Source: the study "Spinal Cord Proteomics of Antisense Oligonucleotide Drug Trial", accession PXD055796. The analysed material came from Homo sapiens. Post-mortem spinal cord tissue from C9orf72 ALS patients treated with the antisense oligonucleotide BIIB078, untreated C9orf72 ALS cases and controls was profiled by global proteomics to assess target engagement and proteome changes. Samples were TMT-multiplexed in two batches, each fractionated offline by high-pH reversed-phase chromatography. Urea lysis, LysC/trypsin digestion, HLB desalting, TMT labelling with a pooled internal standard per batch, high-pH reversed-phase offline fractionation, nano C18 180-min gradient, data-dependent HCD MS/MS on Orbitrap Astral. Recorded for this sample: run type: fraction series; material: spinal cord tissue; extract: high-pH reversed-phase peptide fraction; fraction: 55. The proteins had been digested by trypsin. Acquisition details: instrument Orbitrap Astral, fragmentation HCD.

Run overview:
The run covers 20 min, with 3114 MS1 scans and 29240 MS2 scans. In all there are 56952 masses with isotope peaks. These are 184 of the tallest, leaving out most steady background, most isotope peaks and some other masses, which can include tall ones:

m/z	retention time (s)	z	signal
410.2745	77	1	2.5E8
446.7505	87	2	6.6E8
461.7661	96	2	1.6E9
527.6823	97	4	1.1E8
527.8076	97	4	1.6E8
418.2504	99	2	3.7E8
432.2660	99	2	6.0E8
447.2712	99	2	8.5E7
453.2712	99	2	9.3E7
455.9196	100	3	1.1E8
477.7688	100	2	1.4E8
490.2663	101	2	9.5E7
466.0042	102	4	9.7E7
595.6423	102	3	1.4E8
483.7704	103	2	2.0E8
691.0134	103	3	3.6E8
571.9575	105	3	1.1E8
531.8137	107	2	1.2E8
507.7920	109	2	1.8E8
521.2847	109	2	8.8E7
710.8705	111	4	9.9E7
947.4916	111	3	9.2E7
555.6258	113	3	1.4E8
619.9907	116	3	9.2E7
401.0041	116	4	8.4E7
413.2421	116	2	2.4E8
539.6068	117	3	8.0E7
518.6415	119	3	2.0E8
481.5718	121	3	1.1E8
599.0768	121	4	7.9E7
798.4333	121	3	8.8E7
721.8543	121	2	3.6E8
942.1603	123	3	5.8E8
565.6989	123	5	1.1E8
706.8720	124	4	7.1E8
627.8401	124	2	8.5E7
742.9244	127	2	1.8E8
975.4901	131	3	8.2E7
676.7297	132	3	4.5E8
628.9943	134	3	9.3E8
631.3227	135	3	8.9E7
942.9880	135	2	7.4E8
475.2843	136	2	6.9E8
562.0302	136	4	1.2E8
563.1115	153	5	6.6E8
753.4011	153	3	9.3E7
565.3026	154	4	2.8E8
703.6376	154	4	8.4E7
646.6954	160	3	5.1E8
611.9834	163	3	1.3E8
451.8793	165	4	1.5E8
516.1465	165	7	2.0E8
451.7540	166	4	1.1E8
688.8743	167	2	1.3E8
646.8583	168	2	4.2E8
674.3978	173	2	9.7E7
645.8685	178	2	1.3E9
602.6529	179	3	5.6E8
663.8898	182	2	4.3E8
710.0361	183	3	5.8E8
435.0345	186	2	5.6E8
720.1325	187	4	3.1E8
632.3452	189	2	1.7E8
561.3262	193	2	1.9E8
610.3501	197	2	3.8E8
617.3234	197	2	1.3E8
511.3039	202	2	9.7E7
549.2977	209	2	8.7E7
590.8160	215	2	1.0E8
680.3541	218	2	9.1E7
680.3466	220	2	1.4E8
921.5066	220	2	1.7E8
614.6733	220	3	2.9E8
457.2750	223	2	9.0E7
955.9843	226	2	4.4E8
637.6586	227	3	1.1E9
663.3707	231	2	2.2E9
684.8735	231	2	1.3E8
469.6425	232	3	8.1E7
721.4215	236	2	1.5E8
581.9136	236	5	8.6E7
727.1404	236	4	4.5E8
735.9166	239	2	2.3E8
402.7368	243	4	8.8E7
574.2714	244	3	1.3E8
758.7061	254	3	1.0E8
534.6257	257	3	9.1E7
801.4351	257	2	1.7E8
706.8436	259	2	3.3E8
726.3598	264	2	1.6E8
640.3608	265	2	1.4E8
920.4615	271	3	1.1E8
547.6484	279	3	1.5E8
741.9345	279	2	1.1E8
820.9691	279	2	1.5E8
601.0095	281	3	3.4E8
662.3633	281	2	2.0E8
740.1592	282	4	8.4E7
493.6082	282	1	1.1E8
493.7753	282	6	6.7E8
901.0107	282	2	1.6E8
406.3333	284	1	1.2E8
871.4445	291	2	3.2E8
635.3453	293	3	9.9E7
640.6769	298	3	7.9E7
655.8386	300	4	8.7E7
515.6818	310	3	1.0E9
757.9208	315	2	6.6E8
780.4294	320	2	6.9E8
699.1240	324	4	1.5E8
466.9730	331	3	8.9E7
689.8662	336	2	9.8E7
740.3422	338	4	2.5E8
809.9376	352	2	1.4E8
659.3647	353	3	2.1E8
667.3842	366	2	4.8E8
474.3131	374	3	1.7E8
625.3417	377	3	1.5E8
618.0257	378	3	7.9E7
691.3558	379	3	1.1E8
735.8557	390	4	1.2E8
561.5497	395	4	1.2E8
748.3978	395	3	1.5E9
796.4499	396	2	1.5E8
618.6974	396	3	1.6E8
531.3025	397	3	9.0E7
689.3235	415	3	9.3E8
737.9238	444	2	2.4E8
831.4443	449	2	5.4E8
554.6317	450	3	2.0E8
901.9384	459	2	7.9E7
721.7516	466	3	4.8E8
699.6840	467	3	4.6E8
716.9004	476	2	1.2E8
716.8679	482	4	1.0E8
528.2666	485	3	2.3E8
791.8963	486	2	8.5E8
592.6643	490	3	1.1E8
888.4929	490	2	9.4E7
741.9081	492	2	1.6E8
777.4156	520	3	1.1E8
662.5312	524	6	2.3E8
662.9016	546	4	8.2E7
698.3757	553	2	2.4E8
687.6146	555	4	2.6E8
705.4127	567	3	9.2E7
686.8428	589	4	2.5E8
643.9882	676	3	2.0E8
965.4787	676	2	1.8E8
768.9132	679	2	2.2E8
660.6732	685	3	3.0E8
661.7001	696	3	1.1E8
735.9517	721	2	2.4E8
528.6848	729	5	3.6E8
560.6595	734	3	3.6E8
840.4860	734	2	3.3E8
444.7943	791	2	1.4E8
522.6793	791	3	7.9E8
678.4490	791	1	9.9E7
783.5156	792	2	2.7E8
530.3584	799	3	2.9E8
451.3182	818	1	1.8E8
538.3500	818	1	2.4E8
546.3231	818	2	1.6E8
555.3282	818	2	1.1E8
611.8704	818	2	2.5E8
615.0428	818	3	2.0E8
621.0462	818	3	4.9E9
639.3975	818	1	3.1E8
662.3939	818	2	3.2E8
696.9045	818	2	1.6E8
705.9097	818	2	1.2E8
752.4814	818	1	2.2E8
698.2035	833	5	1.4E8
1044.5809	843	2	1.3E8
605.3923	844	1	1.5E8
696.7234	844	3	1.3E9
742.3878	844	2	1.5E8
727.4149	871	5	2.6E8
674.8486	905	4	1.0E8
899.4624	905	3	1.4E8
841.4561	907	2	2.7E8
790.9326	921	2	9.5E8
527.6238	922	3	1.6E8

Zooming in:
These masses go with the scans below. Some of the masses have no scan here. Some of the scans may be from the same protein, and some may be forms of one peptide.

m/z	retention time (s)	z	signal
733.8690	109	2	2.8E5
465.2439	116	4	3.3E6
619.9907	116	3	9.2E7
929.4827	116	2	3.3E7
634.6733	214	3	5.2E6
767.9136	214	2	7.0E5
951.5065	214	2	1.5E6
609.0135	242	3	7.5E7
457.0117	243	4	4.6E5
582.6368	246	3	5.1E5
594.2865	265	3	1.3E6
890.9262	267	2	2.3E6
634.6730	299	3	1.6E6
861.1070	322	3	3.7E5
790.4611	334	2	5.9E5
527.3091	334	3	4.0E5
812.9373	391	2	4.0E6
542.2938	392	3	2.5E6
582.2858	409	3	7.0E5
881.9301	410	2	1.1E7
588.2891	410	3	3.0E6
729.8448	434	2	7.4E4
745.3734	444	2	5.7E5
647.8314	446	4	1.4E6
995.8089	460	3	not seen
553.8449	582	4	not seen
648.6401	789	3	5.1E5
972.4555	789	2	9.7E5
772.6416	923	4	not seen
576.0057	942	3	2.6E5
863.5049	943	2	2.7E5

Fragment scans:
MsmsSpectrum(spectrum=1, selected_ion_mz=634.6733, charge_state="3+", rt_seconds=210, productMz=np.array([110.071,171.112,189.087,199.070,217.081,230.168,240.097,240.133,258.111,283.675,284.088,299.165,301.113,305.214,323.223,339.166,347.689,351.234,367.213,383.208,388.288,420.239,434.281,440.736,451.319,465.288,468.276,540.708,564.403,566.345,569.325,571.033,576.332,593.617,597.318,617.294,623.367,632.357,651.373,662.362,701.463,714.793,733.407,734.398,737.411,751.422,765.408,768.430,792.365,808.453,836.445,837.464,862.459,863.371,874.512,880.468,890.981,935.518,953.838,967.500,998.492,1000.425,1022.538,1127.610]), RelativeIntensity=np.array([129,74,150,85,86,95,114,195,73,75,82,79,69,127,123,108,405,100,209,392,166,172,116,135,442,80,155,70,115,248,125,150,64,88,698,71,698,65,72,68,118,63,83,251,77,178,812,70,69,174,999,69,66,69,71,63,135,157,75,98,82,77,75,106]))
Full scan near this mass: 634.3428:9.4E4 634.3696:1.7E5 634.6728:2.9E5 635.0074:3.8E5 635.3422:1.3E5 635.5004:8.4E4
Peak annotations:
* 451.319 = y1 +K[+304.2071]
* 566.345 = y2 +D
* 283.675 = y2++
* 623.367 = y3 +G
* 751.422 = y4 +Q
* 880.468 = y5 +E
* 440.736 = y5++
* 967.500 = y6 +S
* 468.276 = b1 +[+304.2071]-Y
* 597.318 = b2 +E
* 765.408 = b4 +PA
* 836.445 = b5 +A
* 935.518 = b6 +V
* 1022.538 = b7 +S
* 733.407 = y4-H2O
* 734.398 = y4-NH3
* 367.213 = y4-H2O++
* 862.459 = y5-H2O
* 569.325 = a2
* 737.411 = a4
* 808.453 = a5
* 171.112 = internal-AV
* 189.087 = internal-SE-CO
* 199.070 = internal-SE-H2O
* 217.081 = internal-SE
* 240.133 = internal-PAA
* 301.113 = internal-QGD
* 305.214 = tag ion
Top hit: [+304.2071]-YEPAAVSEQGDK[+304.2071] (prob. 0.99)
Protein: Sodium/potassium-transporting ATPase subunit alpha-1 (ATP1A1, P05023)

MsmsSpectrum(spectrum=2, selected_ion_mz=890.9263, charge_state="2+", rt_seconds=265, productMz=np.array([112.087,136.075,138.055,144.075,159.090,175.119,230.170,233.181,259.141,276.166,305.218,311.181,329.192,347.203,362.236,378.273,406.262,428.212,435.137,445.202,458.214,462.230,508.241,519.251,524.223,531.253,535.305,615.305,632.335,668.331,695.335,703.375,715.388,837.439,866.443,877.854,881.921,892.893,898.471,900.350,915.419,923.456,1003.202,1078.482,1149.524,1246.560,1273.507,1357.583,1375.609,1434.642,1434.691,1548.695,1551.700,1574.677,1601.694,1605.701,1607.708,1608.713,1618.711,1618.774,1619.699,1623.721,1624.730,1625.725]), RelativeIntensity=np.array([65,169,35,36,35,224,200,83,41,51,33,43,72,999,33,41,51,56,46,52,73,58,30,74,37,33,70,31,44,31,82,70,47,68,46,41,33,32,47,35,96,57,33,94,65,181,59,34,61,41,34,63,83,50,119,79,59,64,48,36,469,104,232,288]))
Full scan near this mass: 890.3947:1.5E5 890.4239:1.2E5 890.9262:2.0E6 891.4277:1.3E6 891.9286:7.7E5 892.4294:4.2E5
Peak annotations:
* 175.119 = y1 +R
* 276.166 = y2 +T
* 347.203 = y3 +A
* 462.230 = y4 +D
* 519.251 = y5 +G
* 632.335 = y6 +L
* 703.375 = y7 +A
* 866.443 = y8 +Y
* 923.456 = y9 +G
* 1246.560 = y11 +C[+57.0215]Y
* 406.262 = b1 +[+304.2071]-T
* 535.305 = b2 +E
* 695.335 = b3 +C[+57.0215]
* 915.419 = b5 +YG
* 1078.482 = b6 +Y
* 1149.524 = b7 +A
* 1434.642 = b10 +LGD
* 259.141 = y2-NH3
* 329.192 = y3-H2O
* 445.202 = y4-NH3
* 615.305 = y6-NH3
* 1357.583 = y12-H2O
* 881.921 = precursor-H2O++
* 112.087 = R-NH3 immonium
* 136.075 = Y immonium
Top hit: [+304.2071]-TEC[+57.0215]YGYALGDATR (prob. 0.99)
Protein: Serine/threonine-protein phosphatase 5 (PPP5C, P53041)

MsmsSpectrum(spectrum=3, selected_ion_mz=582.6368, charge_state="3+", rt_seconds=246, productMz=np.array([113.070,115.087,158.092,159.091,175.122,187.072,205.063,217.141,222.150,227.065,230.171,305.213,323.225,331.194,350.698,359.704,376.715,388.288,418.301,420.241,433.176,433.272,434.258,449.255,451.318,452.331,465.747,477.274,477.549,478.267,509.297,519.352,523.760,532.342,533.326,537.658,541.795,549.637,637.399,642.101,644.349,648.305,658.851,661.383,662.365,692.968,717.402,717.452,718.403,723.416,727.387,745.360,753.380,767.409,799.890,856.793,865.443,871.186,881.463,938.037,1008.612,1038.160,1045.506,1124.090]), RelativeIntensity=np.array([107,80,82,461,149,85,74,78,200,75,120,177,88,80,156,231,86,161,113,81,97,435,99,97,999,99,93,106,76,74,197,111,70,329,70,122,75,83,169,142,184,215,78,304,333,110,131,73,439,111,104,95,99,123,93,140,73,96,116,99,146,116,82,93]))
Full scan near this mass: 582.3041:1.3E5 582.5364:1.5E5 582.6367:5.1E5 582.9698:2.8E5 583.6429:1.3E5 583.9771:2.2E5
Peak annotations:
* 451.318 = y1 +K[+304.2071]
* 637.399 = y2 +W
* 376.715 = y3++ +D
* 881.463 = y4 +E
* 433.272 = b1 +[+304.2071]-Q
* 532.342 = b2 +V
* 661.383 = b3 +E
* 718.403 = b4 +G
* 865.443 = b5 +M[+15.9949]
* 644.349 = b3-NH3
* 1045.506 = b7-CH4SO
* 433.176 = internal-VEGM[+15.9949]
* 159.091 = W immonium
* 305.213 = tag ion
Top hit: [+304.2071]-QVEGM[+15.9949]EDWK[+304.2071] (prob. 0.99)
Protein: Zinc-alpha-2-glycoprotein (AZGP1, P25311)

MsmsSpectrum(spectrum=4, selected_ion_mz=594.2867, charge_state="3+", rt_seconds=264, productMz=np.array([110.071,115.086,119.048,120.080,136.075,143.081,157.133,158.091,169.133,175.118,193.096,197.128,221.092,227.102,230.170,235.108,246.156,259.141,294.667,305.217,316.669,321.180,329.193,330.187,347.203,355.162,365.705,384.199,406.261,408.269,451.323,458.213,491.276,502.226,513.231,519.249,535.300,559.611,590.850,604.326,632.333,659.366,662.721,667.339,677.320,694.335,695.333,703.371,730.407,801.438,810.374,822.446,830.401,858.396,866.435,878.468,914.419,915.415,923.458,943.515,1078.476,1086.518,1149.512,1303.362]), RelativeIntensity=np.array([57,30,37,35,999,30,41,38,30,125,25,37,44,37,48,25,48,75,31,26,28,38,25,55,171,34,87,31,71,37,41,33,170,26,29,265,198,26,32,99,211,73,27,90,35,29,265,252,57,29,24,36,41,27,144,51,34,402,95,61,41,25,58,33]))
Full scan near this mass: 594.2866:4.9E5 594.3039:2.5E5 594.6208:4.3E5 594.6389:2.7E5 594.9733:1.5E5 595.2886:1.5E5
The same neutral mass as scan 2, in a different charge state and at about the same time. The peaks in common include scan 2's b7, y1, y3, y5, y6, y7, y8 and y9.
Peak annotations:
* 175.118 = y1 +R
* 347.203 = y3 +AT
* 519.249 = y5 +GD
* 632.333 = y6 +L
* 316.669 = y6++
* 703.371 = y7 +A
* 866.435 = y8 +Y
* 923.458 = y9 +G
* 1086.518 = y10 +Y
* 406.261 = b1 +[+304.2071]-T
* 535.300 = b2 +E
* 695.333 = b3 +C[+57.0215]
* 858.396 = b4 +Y
* 915.415 = b5 +G
* 1078.476 = b6 +Y
* 1149.512 = b7 +A
* 158.091 = y1-NH3
* 259.141 = y2-NH3
* 329.193 = y3-H2O
* 502.226 = y5-NH3
* 677.320 = b3-H2O
* 667.339 = a3
* 830.401 = a4
* 193.096 = internal-YG-CO
* 221.092 = internal-YG
* 235.108 = internal-YA
* 136.075 = Y immonium
Top hit: [+304.2071]-TEC[+57.0215]YGYALGDATR (prob. 0.99)
Protein: Serine/threonine-protein phosphatase 5 (PPP5C, P53041)

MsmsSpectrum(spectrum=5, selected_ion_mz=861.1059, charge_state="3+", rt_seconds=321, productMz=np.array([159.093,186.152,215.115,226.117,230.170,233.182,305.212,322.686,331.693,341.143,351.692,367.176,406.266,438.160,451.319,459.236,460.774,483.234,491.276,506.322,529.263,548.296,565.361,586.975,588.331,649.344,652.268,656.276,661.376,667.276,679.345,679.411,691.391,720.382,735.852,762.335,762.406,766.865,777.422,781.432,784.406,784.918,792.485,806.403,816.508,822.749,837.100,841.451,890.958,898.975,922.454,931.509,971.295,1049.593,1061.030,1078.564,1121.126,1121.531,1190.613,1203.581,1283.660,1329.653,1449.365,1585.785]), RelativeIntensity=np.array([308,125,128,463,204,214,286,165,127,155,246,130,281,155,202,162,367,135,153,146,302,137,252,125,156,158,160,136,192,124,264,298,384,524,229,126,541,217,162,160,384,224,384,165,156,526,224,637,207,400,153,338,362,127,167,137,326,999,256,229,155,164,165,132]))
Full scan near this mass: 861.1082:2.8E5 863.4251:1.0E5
Peak annotations:
* 451.319 = y1 +K[+304.2071]
* 565.361 = y2 +N
* 679.411 = y3 +N
* 792.485 = y4 +L
* 460.774 = y5++ +Q
* 1049.593 = y6 +E
* 548.296 = b3 +[+304.2071]-GGE
* 649.344 = b4 +T
* 720.382 = b5 +A
* 1121.531 = b9
* 331.693 = y3-NH3++
* 922.454 = y13-H2O++
* 341.143 = internal-DPQ
* 159.093 = W immonium
* 305.212 = tag ion
Top hit: [+304.2071]-GGETAQSADPQWEQLNNK[+304.2071] (prob. 0.99)
Protein: Heparin cofactor 2 (SERPIND1, P05546)

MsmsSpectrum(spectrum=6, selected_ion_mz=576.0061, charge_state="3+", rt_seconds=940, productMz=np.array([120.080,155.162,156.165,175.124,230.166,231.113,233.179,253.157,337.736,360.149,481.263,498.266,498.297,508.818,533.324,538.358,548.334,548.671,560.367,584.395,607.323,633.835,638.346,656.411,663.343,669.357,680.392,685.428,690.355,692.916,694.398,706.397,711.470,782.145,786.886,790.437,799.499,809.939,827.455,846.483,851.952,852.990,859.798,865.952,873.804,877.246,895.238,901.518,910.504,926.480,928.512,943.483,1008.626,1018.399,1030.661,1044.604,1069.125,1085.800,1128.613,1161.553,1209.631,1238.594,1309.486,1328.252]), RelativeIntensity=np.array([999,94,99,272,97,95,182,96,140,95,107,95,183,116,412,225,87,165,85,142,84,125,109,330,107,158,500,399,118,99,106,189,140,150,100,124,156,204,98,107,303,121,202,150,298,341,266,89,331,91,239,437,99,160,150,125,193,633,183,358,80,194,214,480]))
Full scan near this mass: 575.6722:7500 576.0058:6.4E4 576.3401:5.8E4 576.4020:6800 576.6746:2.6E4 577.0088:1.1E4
Peak annotations:
* 538.358 = y2 +SK[+304.2071]
* 685.428 = y3 +F
* 533.324 = b2 +[+304.2071]-LD
* 680.392 = b3 +F
* 827.455 = b4 +F
* 928.512 = b5 +T
* 910.504 = b5-H2O
* 120.080 = F immonium
Top hit: [+304.2071]-LDFFTIFSK[+304.2071] (prob. 0.99)
Protein: Signal recognition particle receptor subunit alpha (SRPRA, P08240)

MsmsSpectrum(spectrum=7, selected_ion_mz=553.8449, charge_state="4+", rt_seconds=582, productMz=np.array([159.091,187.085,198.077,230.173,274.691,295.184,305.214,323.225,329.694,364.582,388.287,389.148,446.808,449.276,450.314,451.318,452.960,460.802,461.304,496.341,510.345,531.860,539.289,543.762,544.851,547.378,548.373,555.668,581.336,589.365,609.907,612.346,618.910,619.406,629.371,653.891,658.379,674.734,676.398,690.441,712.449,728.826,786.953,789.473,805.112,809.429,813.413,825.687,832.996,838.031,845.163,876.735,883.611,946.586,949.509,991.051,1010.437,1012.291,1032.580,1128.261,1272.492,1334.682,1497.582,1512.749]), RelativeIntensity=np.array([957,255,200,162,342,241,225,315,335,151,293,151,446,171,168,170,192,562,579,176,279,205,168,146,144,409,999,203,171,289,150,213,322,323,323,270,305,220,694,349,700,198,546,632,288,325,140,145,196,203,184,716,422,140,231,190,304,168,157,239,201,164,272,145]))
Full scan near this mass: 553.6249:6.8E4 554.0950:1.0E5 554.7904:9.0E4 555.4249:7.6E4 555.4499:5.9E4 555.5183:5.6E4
Peak annotations:
* 451.318 = y1 +K[+304.2071]
* 548.373 = y2 +P
* 274.691 = y2++
* 547.378 = y4++ +LK[+304.2071]
* 619.406 = y6++ +GS
* 712.449 = y7++ +W
* 461.304 = b2 +[+304.2071]-GV
* 589.365 = b3 +Q
* 676.398 = b4 +S
* 789.473 = b5 +L
* 1032.580 = b7 +WG
* 832.996 = b10++ +SLK[+304.2071]
* 658.379 = b4-H2O
* 690.441 = internal-GSLK[+304.2071]
* 159.091 = W immonium
* 305.214 = tag ion
Top hit: [+304.2071]-GVQSLWGSLK[+304.2071]PK[+304.2071] (prob. 0.99)
Protein: Amyloid beta precursor protein binding family B member 1 (APBB1, O00213)

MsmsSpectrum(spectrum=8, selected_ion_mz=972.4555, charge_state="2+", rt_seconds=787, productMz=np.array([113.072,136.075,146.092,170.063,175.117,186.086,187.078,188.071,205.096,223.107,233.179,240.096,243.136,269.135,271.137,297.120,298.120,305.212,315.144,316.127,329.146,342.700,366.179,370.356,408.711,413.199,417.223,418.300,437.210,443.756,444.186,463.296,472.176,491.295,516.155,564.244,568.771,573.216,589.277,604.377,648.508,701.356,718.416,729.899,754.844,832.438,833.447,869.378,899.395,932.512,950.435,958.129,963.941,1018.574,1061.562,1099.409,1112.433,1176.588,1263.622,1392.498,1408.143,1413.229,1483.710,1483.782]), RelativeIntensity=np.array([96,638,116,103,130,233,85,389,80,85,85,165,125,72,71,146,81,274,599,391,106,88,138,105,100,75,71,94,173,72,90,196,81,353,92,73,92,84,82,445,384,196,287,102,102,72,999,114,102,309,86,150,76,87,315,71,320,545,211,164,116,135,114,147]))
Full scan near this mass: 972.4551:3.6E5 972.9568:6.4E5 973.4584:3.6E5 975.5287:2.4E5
Peak annotations:
* 205.096 = y1 +W
* 491.295 = b1 +[+304.2071]-W
* 604.377 = b2 +I
* 718.416 = b3 +N
* 833.447 = b4 +D
* 932.512 = b5 +V
* 1061.562 = b6 +E
* 1176.588 = b7 +D
* 1263.622 = b8 +S
* 1483.710 = b10 +YG
* 315.144 = y2-H2O
* 316.127 = y2-NH3
* 444.186 = y3-NH3
* 463.296 = a1
* 963.941 = precursor-NH3++
* 186.086 = internal-GQ
* 329.146 = internal-NDV
* 136.075 = Y immonium
* 305.212 = tag ion
Top hit: [+304.2071]-WINDVEDSYGQQW (prob. 0.99)
Protein: Sodium/potassium-transporting ATPase subunit alpha-1 (ATP1A1, P05023)

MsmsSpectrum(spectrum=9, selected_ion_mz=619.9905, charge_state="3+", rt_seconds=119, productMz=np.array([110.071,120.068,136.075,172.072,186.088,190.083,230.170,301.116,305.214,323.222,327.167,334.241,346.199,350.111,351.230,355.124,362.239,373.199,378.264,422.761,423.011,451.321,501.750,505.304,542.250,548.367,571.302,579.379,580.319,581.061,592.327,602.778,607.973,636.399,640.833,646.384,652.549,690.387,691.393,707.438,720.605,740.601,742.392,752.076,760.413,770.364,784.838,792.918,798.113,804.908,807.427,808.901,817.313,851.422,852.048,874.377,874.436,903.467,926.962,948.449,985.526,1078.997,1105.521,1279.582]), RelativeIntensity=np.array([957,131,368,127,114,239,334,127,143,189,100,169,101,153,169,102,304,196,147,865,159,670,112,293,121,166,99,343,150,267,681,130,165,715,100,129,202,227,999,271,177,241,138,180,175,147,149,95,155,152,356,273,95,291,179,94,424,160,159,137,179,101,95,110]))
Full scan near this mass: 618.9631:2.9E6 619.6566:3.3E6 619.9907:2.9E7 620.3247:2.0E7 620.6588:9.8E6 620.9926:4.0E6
Peak annotations:
* 451.321 = y1 +K[+304.2071]
* 579.379 = y2 +Q
* 636.399 = y3 +G
* 707.438 = y4 +A
* 592.327 = b3 +[+304.2071]-AES
* 691.393 = b4 +V
* 851.422 = b5 +C[+57.0215]
* 1279.582 = b10
* 948.449 = b6-H2O
* 301.116 = internal-DGQ
* 305.214 = tag ion
Top hit: [+304.2071]-AESVC[+57.0215]DGQAGQK[+304.2071] (prob. 0.99)
Protein: Isoform 2 of Breast carcinoma-amplified sequence 1 (BCAS1, O75363-2)

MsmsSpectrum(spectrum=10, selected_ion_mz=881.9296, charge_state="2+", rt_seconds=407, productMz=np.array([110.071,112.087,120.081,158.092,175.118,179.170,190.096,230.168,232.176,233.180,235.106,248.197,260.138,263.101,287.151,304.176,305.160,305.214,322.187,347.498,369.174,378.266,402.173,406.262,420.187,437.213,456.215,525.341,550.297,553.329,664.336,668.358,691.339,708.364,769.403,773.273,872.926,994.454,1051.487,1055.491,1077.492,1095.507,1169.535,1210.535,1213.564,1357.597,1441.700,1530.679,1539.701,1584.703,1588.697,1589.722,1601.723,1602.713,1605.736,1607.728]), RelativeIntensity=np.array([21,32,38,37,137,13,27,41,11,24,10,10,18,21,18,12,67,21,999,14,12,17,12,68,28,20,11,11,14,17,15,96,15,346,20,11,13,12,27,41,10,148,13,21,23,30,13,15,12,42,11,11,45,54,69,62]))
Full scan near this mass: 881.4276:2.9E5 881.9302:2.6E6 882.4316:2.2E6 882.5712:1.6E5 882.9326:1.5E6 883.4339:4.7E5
Peak annotations:
* 175.118 = y1 +R
* 322.187 = y2 +F
* 437.213 = y3 +D
* 550.297 = y4 +I
* 708.364 = y6 +GT
* 994.454 = y9 +NGD
* 1095.507 = y10 +T
* 1210.535 = y11 +D
* 1357.597 = y12 +F
* 406.262 = b1 +[+304.2071]-T
* 553.329 = b2 +F
* 668.358 = b3 +D
* 769.403 = b4 +T
* 1055.491 = b7 +NGD
* 1213.564 = b9 +GT
* 158.092 = y1-NH3
* 304.176 = y2-H2O
* 305.160 = y2-NH3
* 420.187 = y3-NH3
* 691.339 = y6-NH3
* 1077.492 = y10-H2O
* 378.266 = a1
* 872.926 = precursor-H2O++
* 235.106 = internal-FD-CO
* 263.101 = internal-FD
* 112.087 = R-NH3 immonium
* 120.081 = F immonium
* 305.214 = tag ion
Top hit: [+304.2071]-TFDTNGDGTIDFR (prob. 0.99)
Protein: Hippocalcin-like protein 1 (HPCAL1, P37235)

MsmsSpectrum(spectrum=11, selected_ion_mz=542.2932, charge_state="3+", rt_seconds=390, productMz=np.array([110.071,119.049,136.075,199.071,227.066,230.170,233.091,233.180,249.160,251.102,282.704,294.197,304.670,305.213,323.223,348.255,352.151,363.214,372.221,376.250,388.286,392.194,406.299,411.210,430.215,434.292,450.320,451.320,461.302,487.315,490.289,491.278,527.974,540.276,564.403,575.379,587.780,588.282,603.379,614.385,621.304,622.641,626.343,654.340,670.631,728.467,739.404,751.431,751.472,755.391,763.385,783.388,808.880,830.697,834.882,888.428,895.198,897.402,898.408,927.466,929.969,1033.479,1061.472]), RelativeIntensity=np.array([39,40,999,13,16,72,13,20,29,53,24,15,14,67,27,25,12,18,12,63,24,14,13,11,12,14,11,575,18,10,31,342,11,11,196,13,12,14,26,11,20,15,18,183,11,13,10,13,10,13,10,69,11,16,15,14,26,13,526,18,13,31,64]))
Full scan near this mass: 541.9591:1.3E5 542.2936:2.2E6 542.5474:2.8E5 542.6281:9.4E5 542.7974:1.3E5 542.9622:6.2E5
Peak annotations:
* 451.320 = y1 +K[+304.2071]
* 564.403 = y2 +I
* 282.704 = y2++
* 376.250 = b1 +[+304.2071]-A
* 491.278 = b2 +D
* 654.340 = b3 +Y
* 783.388 = b4 +E
* 898.408 = b5 +D
* 1061.472 = b6 +Y
* 434.292 = y1-NH3
* 348.255 = a1
* 626.343 = a3
* 755.391 = a4
* 1033.479 = a6
* 136.075 = Y immonium
* 305.213 = tag ion
Top hit: [+304.2071]-ADYEDYIK[+304.2071] (prob. 0.99)
Protein: Glycogen phosphorylase, muscle form (PYGM, P11217)

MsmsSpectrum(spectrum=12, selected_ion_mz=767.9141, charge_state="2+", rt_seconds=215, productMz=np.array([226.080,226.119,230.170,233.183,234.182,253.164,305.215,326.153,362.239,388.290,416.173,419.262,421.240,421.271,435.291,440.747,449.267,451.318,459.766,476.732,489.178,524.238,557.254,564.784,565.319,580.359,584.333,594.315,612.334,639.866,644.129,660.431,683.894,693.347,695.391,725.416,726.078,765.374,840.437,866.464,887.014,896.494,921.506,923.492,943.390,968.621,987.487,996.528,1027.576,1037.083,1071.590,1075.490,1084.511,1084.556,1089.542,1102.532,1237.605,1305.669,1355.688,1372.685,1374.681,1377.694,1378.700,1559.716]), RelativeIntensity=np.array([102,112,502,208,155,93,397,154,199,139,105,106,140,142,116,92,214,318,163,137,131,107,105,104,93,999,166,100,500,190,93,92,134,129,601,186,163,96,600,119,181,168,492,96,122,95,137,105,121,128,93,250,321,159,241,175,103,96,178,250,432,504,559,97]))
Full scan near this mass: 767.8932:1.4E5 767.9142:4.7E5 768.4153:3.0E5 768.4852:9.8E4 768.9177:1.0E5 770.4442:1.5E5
Peak annotations:
* 451.318 = y1 +K[+304.2071]
* 580.359 = y2 +E
* 695.391 = y3 +D
* 923.492 = y5 +LD
* 362.239 = b1 +[+304.2071]-G
* 449.267 = b2 +S
* 612.334 = b3 +Y
* 725.416 = b4 +L
* 840.437 = b5 +D
* 1084.511 = b7 +DE
* 594.315 = b3-H2O
* 421.271 = a2
* 584.333 = a3
* 305.215 = tag ion
Top hit: [+304.2071]-GSYLDDEK[+304.2071] (prob. 0.99)
Protein: Alpha-1-acid glycoprotein 2 (ORM2, P19652)

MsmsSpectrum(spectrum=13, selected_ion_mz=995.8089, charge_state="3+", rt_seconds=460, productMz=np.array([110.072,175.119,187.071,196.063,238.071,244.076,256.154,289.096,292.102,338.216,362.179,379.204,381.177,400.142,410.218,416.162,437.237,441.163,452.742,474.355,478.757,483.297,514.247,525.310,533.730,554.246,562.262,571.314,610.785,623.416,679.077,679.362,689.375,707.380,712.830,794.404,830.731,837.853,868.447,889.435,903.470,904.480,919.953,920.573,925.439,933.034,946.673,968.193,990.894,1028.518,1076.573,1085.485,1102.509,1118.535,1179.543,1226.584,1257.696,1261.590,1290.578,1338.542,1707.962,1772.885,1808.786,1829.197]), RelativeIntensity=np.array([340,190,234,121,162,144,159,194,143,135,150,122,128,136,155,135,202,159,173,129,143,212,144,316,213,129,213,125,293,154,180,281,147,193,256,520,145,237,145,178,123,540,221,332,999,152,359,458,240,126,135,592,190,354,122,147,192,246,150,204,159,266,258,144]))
Peak annotations:
* 175.119 = y1 +R
* 525.310 = y5
* 903.470 = y9
* 1257.696 = y12 +LQL
* 1772.885 = y17
* 707.380 = b3 +[+304.2071]-C[+57.0215]LE
* 794.404 = b4 +S
* 925.439 = b5 +M
* 1085.485 = b6 +C[+57.0215]
* 689.375 = b3-H2O
* 110.072 = H immonium
Top hit: [+304.2071]-C[+57.0215]LESMC[+57.0215]QGEEAELQLPGHSGPPVR (prob. 0.90)
Protein: FK506-binding protein-like (FKBPL, Q9UIM3)

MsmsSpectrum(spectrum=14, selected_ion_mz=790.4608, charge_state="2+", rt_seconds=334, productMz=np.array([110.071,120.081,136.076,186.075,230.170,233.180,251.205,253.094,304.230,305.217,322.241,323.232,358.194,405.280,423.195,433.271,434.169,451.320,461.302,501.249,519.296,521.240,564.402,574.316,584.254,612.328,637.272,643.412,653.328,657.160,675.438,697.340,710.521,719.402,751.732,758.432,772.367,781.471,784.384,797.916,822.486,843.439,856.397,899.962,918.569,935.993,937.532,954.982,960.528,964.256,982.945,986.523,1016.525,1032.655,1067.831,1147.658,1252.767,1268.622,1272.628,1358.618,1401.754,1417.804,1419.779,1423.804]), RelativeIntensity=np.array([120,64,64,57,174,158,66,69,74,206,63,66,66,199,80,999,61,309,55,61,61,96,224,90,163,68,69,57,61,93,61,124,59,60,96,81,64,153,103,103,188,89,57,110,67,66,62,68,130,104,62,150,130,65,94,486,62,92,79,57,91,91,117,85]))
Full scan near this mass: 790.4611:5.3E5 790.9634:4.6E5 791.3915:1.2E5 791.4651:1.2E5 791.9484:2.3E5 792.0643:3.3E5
Peak annotations:
* 451.320 = y1 +K[+304.2071]
* 564.402 = y2 +L
* 822.486 = y4 +EE
* 937.532 = y5 +D
* 1147.658 = y7 +PL
* 433.271 = b1 +[+304.2071]-Q
* 643.412 = b3 +PL
* 758.432 = b4 +D
* 1016.525 = b6 +EE
* 675.438 = y3-H2O
* 405.280 = a1
* 781.471 = precursor-H2O++
* 584.254 = internal-PLDEE
* 697.340 = internal-PLDEEL
* 305.217 = tag ion
Top hit: [+304.2071]-QPLDEELK[+304.2071] (prob. 0.95)
Protein: Sodium/potassium-transporting ATPase subunit alpha-1 (ATP1A1, P05023)

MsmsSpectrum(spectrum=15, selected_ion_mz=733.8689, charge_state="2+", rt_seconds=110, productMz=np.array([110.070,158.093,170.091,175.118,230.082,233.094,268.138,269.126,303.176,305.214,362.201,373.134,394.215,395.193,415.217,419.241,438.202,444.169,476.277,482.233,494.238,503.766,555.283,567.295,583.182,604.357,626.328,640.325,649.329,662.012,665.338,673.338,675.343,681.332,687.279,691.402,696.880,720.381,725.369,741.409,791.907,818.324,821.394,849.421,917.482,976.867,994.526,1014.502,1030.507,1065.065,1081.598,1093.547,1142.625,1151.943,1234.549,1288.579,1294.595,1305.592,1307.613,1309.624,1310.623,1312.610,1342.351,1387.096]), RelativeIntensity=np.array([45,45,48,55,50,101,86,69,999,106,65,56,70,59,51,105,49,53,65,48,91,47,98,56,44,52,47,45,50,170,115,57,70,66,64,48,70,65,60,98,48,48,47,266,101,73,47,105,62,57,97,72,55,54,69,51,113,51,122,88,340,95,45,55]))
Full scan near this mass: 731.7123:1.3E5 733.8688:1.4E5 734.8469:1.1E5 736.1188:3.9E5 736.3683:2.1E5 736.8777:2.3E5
Peak annotations:
* 175.118 = y1 +R
* 303.176 = y2 +Q
* 675.343 = y6
* 476.277 = b2 +[+304.2071]-NG
* 849.421 = b6
* 158.093 = y1-NH3
* 305.214 = tag ion
Top hit: [+304.2071]-NGNMAGISDQR (prob. 0.99)
Protein: Heparin cofactor 2 (SERPIND1, P05546)

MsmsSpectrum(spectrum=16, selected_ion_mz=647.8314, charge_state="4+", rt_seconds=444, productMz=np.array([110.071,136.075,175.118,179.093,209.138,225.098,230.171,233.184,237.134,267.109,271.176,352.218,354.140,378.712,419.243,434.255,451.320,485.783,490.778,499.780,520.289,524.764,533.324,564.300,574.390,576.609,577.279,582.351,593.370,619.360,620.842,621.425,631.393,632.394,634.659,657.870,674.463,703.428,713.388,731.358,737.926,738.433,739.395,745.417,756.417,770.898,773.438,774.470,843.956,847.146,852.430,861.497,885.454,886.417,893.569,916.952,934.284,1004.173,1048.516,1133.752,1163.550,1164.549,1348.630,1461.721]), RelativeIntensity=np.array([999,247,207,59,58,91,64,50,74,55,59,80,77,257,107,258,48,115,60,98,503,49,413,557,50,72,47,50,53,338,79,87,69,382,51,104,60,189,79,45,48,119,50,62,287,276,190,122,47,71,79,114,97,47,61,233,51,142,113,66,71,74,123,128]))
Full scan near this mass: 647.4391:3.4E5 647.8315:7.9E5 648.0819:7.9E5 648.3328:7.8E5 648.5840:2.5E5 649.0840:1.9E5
Peak annotations:
* 175.118 = y1 +R
* 419.243 = y3 +ML
* 520.289 = y4 +T
* 619.360 = y5 +V
* 756.417 = y6 +H
* 378.712 = y6++
* 885.454 = y7 +E
* 1048.516 = y8 +Y
* 524.764 = y8++
* 1163.550 = y9 +D
* 1348.630 = y11 +GQ
* 1461.721 = y12 +L
* 731.358 = y12++
* 576.609 = y14+++ +HE
* 434.255 = b1 +[+304.2071]-E
* 533.324 = b2 +V
* 632.394 = b3 +V
* 703.428 = b4 +A
* 774.470 = b5 +A
* 861.497 = b6 +S
* 499.780 = b7++ +H
* 564.300 = b8++ +E
* 620.842 = b9++ +L
* 713.388 = b11++ +GQ
* 770.898 = b12++ +D
* 852.430 = b13++ +Y
* 916.952 = b14++ +E
* 271.176 = y2-NH3
* 739.395 = y6-NH3
* 490.778 = b7-H2O++
* 209.138 = internal-HV-CO
* 225.098 = internal-SH
* 237.134 = internal-HV
* 267.109 = internal-HE
* 354.140 = internal-SHE
* 110.071 = H immonium
* 136.075 = Y immonium
* 1164.549 = y9 M+1
Top hit: [+304.2071]-EVVAASHELGQDYEHVTMLR (prob. 0.99)
Protein: Spectrin beta chain, non-erythrocytic 2 (SPTBN2, O15020)

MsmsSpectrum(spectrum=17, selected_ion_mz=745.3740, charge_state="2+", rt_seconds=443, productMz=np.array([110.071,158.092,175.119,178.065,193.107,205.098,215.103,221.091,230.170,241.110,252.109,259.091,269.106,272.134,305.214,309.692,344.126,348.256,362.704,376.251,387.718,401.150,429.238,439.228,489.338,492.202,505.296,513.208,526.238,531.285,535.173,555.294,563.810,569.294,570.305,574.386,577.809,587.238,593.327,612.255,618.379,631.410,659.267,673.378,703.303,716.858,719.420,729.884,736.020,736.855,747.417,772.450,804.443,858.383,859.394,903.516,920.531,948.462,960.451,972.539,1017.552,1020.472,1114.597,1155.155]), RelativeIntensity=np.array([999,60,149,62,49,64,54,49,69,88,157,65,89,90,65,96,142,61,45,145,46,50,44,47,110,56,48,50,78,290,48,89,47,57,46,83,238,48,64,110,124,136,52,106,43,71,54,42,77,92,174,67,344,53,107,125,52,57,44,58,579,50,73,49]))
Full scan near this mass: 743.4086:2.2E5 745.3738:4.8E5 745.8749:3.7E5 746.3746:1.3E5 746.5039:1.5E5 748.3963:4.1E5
Peak annotations:
* 205.098 = y1 +W
* 587.238 = y4 +NHM
* 376.251 = b1 +[+304.2071]-A
* 489.338 = b2 +I
* 618.379 = b3 +E
* 747.417 = b4 +E
* 804.443 = b5 +G
* 903.516 = b6 +V
* 1017.552 = b7 +N
* 577.809 = b8++ +H
* 492.202 = y8-H2O++
* 569.294 = b8-NH3++
* 348.256 = a1
* 736.855 = precursor-NH3++
* 241.110 = internal-HM-CO
* 252.109 = internal-NH
* 259.091 = internal-EE
* 269.106 = internal-HM
* 110.071 = H immonium
* 305.214 = tag ion
Top hit: [+304.2071]-AIEEGVNHMW (prob. 0.99)
Protein: Glucosamine-6-phosphate deaminase 2 (GNPDA2, Q8TDQ7) (or a close relative)

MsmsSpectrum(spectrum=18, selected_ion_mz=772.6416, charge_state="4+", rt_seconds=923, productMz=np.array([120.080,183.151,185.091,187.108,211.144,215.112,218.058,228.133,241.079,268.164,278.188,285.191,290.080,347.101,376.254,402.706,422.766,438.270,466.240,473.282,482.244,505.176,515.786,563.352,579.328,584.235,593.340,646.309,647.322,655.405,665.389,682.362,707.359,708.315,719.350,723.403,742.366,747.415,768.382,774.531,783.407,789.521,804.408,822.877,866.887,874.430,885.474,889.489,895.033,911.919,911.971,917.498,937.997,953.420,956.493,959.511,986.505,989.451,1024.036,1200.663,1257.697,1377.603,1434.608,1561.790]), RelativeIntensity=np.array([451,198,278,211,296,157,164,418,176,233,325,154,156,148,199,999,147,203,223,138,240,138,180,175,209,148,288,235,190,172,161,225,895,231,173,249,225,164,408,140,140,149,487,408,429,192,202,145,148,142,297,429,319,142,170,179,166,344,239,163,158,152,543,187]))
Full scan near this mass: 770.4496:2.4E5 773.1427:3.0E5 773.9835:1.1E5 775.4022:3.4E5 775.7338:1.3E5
Peak annotations:
* 646.309 = y6
* 874.430 = y8 +VE
* 989.451 = y9 +D
* 1377.603 = y12 +C[+57.0215]EV
* 1434.608 = y13 +G
* 822.877 = y15++ +PL
* 376.254 = b1 +[+304.2071]-A
* 707.359 = b4 +SED
* 804.408 = b5 +P
* 917.498 = b6 +L
* 1257.697 = b9 +LNL
* 215.112 = y2-NH3
* 768.382 = precursor-NH3++++
* 268.164 = internal-PLG
* 347.101 = internal-GC[+57.0215]E
* 438.270 = internal-PLLN
Top hit: [+304.2071]-ASEDPLLNLVSPLGC[+57.0215]EVDVEEGDLGR (prob. 0.90)
Protein: Probable aminopeptidase NPEPL1 (NPEPL1, Q8NDH3)

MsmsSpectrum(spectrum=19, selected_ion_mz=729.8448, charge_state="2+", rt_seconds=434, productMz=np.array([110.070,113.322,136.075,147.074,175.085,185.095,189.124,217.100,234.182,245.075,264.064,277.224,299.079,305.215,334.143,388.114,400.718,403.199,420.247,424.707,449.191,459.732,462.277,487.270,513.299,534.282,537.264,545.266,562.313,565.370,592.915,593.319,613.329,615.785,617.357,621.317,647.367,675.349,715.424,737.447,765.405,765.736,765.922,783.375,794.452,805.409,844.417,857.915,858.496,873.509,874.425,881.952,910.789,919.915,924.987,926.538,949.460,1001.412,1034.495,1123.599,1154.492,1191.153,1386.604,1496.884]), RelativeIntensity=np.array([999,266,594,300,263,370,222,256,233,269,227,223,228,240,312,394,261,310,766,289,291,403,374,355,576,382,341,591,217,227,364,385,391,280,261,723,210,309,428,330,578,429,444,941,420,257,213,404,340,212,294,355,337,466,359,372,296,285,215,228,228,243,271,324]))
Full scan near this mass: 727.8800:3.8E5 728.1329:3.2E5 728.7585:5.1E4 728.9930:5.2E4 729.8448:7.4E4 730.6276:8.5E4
Peak annotations:
* 420.247 = b1 +[+304.2071]-D
* 534.282 = b2 +N
* 621.317 = b3 +S
* 805.409 = b5 +PS
* 874.425 = b6-H2O
* 593.319 = a3
* 305.215 = tag ion
Top hit: [+304.2071]-DNSPSSC[+57.0215]AGLF (prob. 0.45)
Protein: Probable aminopeptidase NPEPL1 (NPEPL1, Q8NDH3), if the peptide is right

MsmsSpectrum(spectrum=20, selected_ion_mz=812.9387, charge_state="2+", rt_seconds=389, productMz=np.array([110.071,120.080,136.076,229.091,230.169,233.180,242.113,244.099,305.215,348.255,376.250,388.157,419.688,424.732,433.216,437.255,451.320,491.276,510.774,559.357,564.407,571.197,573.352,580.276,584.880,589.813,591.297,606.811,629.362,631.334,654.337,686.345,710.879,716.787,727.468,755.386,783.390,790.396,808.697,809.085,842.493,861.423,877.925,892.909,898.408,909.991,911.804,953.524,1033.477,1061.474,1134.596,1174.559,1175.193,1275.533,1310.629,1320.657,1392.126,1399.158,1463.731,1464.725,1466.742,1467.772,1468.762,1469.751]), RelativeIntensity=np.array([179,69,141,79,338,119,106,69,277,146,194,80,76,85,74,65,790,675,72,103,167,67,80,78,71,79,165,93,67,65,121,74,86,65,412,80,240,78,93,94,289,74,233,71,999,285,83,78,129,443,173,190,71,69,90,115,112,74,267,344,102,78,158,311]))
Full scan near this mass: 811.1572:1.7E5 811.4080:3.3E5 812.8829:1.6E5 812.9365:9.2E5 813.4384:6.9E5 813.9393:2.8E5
Same neutral mass as scan 11, in a different charge state and at about the same time. The peaks in common include that scan's b1, b2, b3, b4, b5, b6, y1 and y2.
Peak annotations:
* 451.320 = y1 +K[+304.2071]
* 564.407 = y2 +I
* 727.468 = y3 +Y
* 842.493 = y4 +D
* 1134.596 = y6 +YE
* 376.250 = b1 +[+304.2071]-A
* 491.276 = b2 +D
* 654.337 = b3 +Y
* 783.390 = b4 +E
* 898.408 = b5 +D
* 1061.474 = b6 +Y
* 1174.559 = b7 +I
* 953.524 = y5-H2O
* 348.255 = a1
* 755.386 = a4
* 1033.477 = a6
* 136.076 = Y immonium
* 305.215 = tag ion
Top hit: [+304.2071]-ADYEDYIK[+304.2071] (prob. 0.99)
Protein: Glycogen phosphorylase, muscle form (PYGM, P11217)

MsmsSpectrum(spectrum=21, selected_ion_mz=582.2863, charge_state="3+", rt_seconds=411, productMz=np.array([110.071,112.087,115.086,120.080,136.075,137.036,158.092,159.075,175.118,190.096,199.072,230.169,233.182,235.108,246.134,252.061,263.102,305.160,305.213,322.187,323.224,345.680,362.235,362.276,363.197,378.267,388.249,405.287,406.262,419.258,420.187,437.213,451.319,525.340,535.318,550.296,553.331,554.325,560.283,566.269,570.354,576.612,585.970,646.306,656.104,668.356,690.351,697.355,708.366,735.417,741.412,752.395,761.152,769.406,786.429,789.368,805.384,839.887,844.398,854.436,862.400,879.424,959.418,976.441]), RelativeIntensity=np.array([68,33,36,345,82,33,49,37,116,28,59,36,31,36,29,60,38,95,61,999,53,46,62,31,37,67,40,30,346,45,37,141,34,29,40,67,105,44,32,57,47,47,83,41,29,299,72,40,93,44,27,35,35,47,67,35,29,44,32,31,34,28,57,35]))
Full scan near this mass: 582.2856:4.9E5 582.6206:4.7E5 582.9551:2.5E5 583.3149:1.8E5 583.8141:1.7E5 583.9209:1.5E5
Compared with scan 10, the neutral mass is about 18.01 Da lighter. Shared peaks include scan 10's b2, b3, b4, y1, y2, y3, y4 and y6. Shifted by that mass: scan 10's y9 to 976.441.
Peak annotations:
* 175.118 = y1 +R
* 322.187 = y2 +F
* 437.213 = y3 +D
* 550.296 = y4 +I
* 708.366 = y6 +GT
* 805.384 = y7 +D[-18.0106]
* 862.400 = y8 +G
* 976.441 = y9 +N
* 406.262 = b1 +[+304.2071]-T
* 553.331 = b2 +F
* 668.356 = b3 +D
* 769.406 = b4 +T
* 158.092 = y1-NH3
* 305.160 = y2-NH3
* 420.187 = y3-NH3
* 690.351 = y6-H2O
* 345.680 = y6-H2O++
* 844.398 = y8-H2O
* 959.418 = y9-NH3
* 535.318 = b2-H2O
* 378.267 = a1
* 525.340 = a2
* 741.412 = a4
* 576.612 = precursor-NH3+++
* 159.075 = internal-GT
* 235.108 = internal-FD-CO
* 263.102 = internal-FD
* 112.087 = R-NH3 immonium
* 120.080 = F immonium
* 305.213 = tag ion
Top hit: [+304.2071]-TFDTNGD[-18.0106]GTIDFR (prob. 0.65); else [+304.2071]-TFDTNGDGT[-18.0106]IDFR (prob. 0.20)
Protein: Hippocalcin-like protein 1 (HPCAL1, P37235)

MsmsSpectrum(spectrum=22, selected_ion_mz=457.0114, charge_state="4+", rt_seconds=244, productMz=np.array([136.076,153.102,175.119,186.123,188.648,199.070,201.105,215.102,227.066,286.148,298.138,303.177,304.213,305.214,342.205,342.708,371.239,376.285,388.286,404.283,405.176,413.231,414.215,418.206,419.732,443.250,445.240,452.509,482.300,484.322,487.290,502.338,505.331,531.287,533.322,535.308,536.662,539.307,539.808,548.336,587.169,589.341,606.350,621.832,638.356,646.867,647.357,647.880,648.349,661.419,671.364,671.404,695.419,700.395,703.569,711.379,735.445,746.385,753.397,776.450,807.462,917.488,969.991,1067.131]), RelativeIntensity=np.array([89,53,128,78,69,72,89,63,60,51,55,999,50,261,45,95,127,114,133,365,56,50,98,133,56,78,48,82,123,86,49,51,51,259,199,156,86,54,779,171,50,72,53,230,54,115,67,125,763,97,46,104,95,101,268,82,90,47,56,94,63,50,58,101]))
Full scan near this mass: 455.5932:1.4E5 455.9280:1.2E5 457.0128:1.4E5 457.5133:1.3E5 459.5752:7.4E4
Peak annotations:
* 175.119 = y1 +R
* 303.177 = y2 +Q
* 418.206 = y3 +D
* 531.287 = y4 +L
* 482.300 = y5++ +K[+304.2071]
* 539.808 = y6++ +D
* 589.341 = y7++ +V
* 646.867 = y8++ +D
* 711.379 = y9++ +E
* 404.283 = b1 +[+304.2071]-V
* 533.322 = b2 +E
* 648.349 = b3 +D
* 647.880 = b6++ +VDK[+304.2071]
* 286.148 = y2-NH3
* 638.356 = y8-NH3++
* 695.419 = b7-H2O++
* 376.285 = a1
* 505.331 = a2
* 452.509 = precursor-H2O++++
* 215.102 = internal-DV
* 548.336 = internal-DK[+304.2071]
* 661.419 = internal-DK[+304.2071]L
* 776.450 = internal-DK[+304.2071]LD
* 305.214 = tag ion
Top hit: [+304.2071]-VEDVDK[+304.2071]LDQR (prob. 0.99)
Protein: Glycogen phosphorylase, muscle form (PYGM, P11217)

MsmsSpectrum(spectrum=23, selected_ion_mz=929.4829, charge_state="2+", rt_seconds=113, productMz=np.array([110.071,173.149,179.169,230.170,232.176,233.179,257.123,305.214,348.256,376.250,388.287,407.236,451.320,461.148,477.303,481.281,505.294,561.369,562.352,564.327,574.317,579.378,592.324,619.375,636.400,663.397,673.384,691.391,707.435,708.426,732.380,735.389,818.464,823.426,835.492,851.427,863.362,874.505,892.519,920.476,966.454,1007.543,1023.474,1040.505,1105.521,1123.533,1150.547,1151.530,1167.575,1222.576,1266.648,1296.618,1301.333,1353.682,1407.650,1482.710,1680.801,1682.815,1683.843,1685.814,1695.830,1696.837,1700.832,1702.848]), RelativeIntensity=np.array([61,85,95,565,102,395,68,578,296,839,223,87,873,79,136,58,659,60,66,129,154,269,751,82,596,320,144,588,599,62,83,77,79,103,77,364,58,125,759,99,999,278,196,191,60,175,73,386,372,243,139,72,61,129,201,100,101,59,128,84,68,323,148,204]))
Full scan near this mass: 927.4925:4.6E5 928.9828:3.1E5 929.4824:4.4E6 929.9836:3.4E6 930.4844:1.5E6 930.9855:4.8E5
The same neutral mass as scan 9, at another charge and at about the same time. Recurring here: that scan's b3, b4, b5, y1, y2, y3 and y4.
Peak annotations:
* 451.320 = y1 +K[+304.2071]
* 579.378 = y2 +Q
* 636.400 = y3 +G
* 707.435 = y4 +A
* 835.492 = y5 +Q
* 892.519 = y6 +G
* 1007.543 = y7 +D
* 1167.575 = y8 +C[+57.0215]
* 1266.648 = y9 +V
* 1353.682 = y10 +S
* 1482.710 = y11 +E
* 376.250 = b1 +[+304.2071]-A
* 505.294 = b2 +E
* 592.324 = b3 +S
* 691.391 = b4 +V
* 851.427 = b5 +C[+57.0215]
* 966.454 = b6 +D
* 1023.474 = b7 +G
* 1151.530 = b8 +Q
* 1222.576 = b9 +A
* 1407.650 = b11 +GQ
* 561.369 = y2-H2O
* 562.352 = y2-NH3
* 619.375 = y3-NH3
* 818.464 = y5-NH3
* 1150.547 = y8-NH3
* 574.317 = b3-H2O
* 673.384 = b4-H2O
* 348.256 = a1
* 477.303 = a2
* 564.327 = a3
* 663.397 = a4
* 823.426 = a5
* 1123.533 = a8
* 920.476 = precursor-H2O++
* 257.123 = internal-GQA
* 461.148 = internal-C[+57.0215]DGQ
* 305.214 = tag ion
Top hit: [+304.2071]-AESVC[+57.0215]DGQAGQK[+304.2071] (prob. 0.99)
Protein: Isoform 2 of Breast carcinoma-amplified sequence 1 (BCAS1, O75363-2)

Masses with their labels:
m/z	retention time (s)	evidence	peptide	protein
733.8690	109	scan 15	[+304.2071]-NGNMAGISDQR	SERPIND1
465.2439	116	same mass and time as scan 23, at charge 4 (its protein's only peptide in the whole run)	[+304.2071]-AESVC[+57.0215]DGQAGQK[+304.2071]	BCAS1 (rests on one peptide)
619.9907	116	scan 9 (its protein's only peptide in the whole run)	[+304.2071]-AESVC[+57.0215]DGQAGQK[+304.2071]	BCAS1 (rests on one peptide)
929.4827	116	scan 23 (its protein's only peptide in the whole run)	[+304.2071]-AESVC[+57.0215]DGQAGQK[+304.2071]	BCAS1 (rests on one peptide)
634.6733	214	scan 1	[+304.2071]-YEPAAVSEQGDK[+304.2071]	ATP1A1
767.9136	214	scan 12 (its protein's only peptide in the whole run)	[+304.2071]-GSYLDDEK[+304.2071]	ORM2 (rests on one peptide)
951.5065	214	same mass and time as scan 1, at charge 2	[+304.2071]-YEPAAVSEQGDK[+304.2071]	ATP1A1
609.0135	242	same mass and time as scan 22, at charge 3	[+304.2071]-VEDVDK[+304.2071]LDQR	PYGM
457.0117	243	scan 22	[+304.2071]-VEDVDK[+304.2071]LDQR	PYGM
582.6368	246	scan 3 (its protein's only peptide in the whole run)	[+304.2071]-QVEGM[+15.9949]EDWK[+304.2071]	AZGP1 (rests on one peptide)
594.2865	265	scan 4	[+304.2071]-TEC[+57.0215]YGYALGDATR	PPP5C
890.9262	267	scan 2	[+304.2071]-TEC[+57.0215]YGYALGDATR	PPP5C
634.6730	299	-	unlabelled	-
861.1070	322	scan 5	[+304.2071]-GGETAQSADPQWEQLNNK[+304.2071]	SERPIND1
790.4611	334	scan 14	[+304.2071]-QPLDEELK[+304.2071]	ATP1A1
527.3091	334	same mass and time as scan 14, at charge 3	[+304.2071]-QPLDEELK[+304.2071]	ATP1A1
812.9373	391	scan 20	[+304.2071]-ADYEDYIK[+304.2071]	PYGM
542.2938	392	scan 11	[+304.2071]-ADYEDYIK[+304.2071]	PYGM
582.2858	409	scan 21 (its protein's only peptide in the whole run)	[+304.2071]-TFDTNGD[-18.0106]GTIDFR (site uncertain)	HPCAL1 (rests on one peptide)
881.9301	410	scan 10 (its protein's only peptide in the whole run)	[+304.2071]-TFDTNGDGTIDFR	HPCAL1 (rests on one peptide)
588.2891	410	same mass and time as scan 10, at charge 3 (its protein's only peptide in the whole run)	[+304.2071]-TFDTNGDGTIDFR	HPCAL1 (rests on one peptide)
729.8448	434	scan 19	[+304.2071]-DNSPSSC[+57.0215]AGLF (only a guess)	NPEPL1, if the peptide is right
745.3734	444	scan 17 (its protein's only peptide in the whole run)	[+304.2071]-AIEEGVNHMW	GNPDA2 (or a close relative) (rests on one peptide)
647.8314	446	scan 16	[+304.2071]-EVVAASHELGQDYEHVTMLR	SPTBN2
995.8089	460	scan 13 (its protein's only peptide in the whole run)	[+304.2071]-C[+57.0215]LESMC[+57.0215]QGEEAELQLPGHSGPPVR	FKBPL (rests on one peptide)
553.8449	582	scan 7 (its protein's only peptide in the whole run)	[+304.2071]-GVQSLWGSLK[+304.2071]PK[+304.2071]	APBB1 (rests on one peptide)
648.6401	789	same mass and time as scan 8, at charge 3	[+304.2071]-WINDVEDSYGQQW	ATP1A1
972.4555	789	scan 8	[+304.2071]-WINDVEDSYGQQW	ATP1A1
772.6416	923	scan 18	[+304.2071]-ASEDPLLNLVSPLGC[+57.0215]EVDVEEGDLGR	NPEPL1
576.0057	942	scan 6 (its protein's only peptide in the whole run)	[+304.2071]-LDFFTIFSK[+304.2071]	SRPRA (rests on one peptide)
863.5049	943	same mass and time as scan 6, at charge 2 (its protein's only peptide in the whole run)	[+304.2071]-LDFFTIFSK[+304.2071]	SRPRA (rests on one peptide)

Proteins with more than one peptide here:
- Scans 1, 8 and 14: 3 peptides of Sodium/potassium-transporting ATPase subunit alpha-1 (ATP1A1, P05023). These scans cover residues 10-21, 528-535 and 894-906 of its 1023 residues.
- Scans 5 and 15: 2 peptides of Heparin cofactor 2 (SERPIND1, P05546). These scans cover residues 31-48 and 421-431 of its 499 residues.
- Scans 11, 20 and 22: 2 peptides of Glycogen phosphorylase, muscle form (PYGM, P11217). These scans cover residues 716-725 and 776-783 of its 842 residues.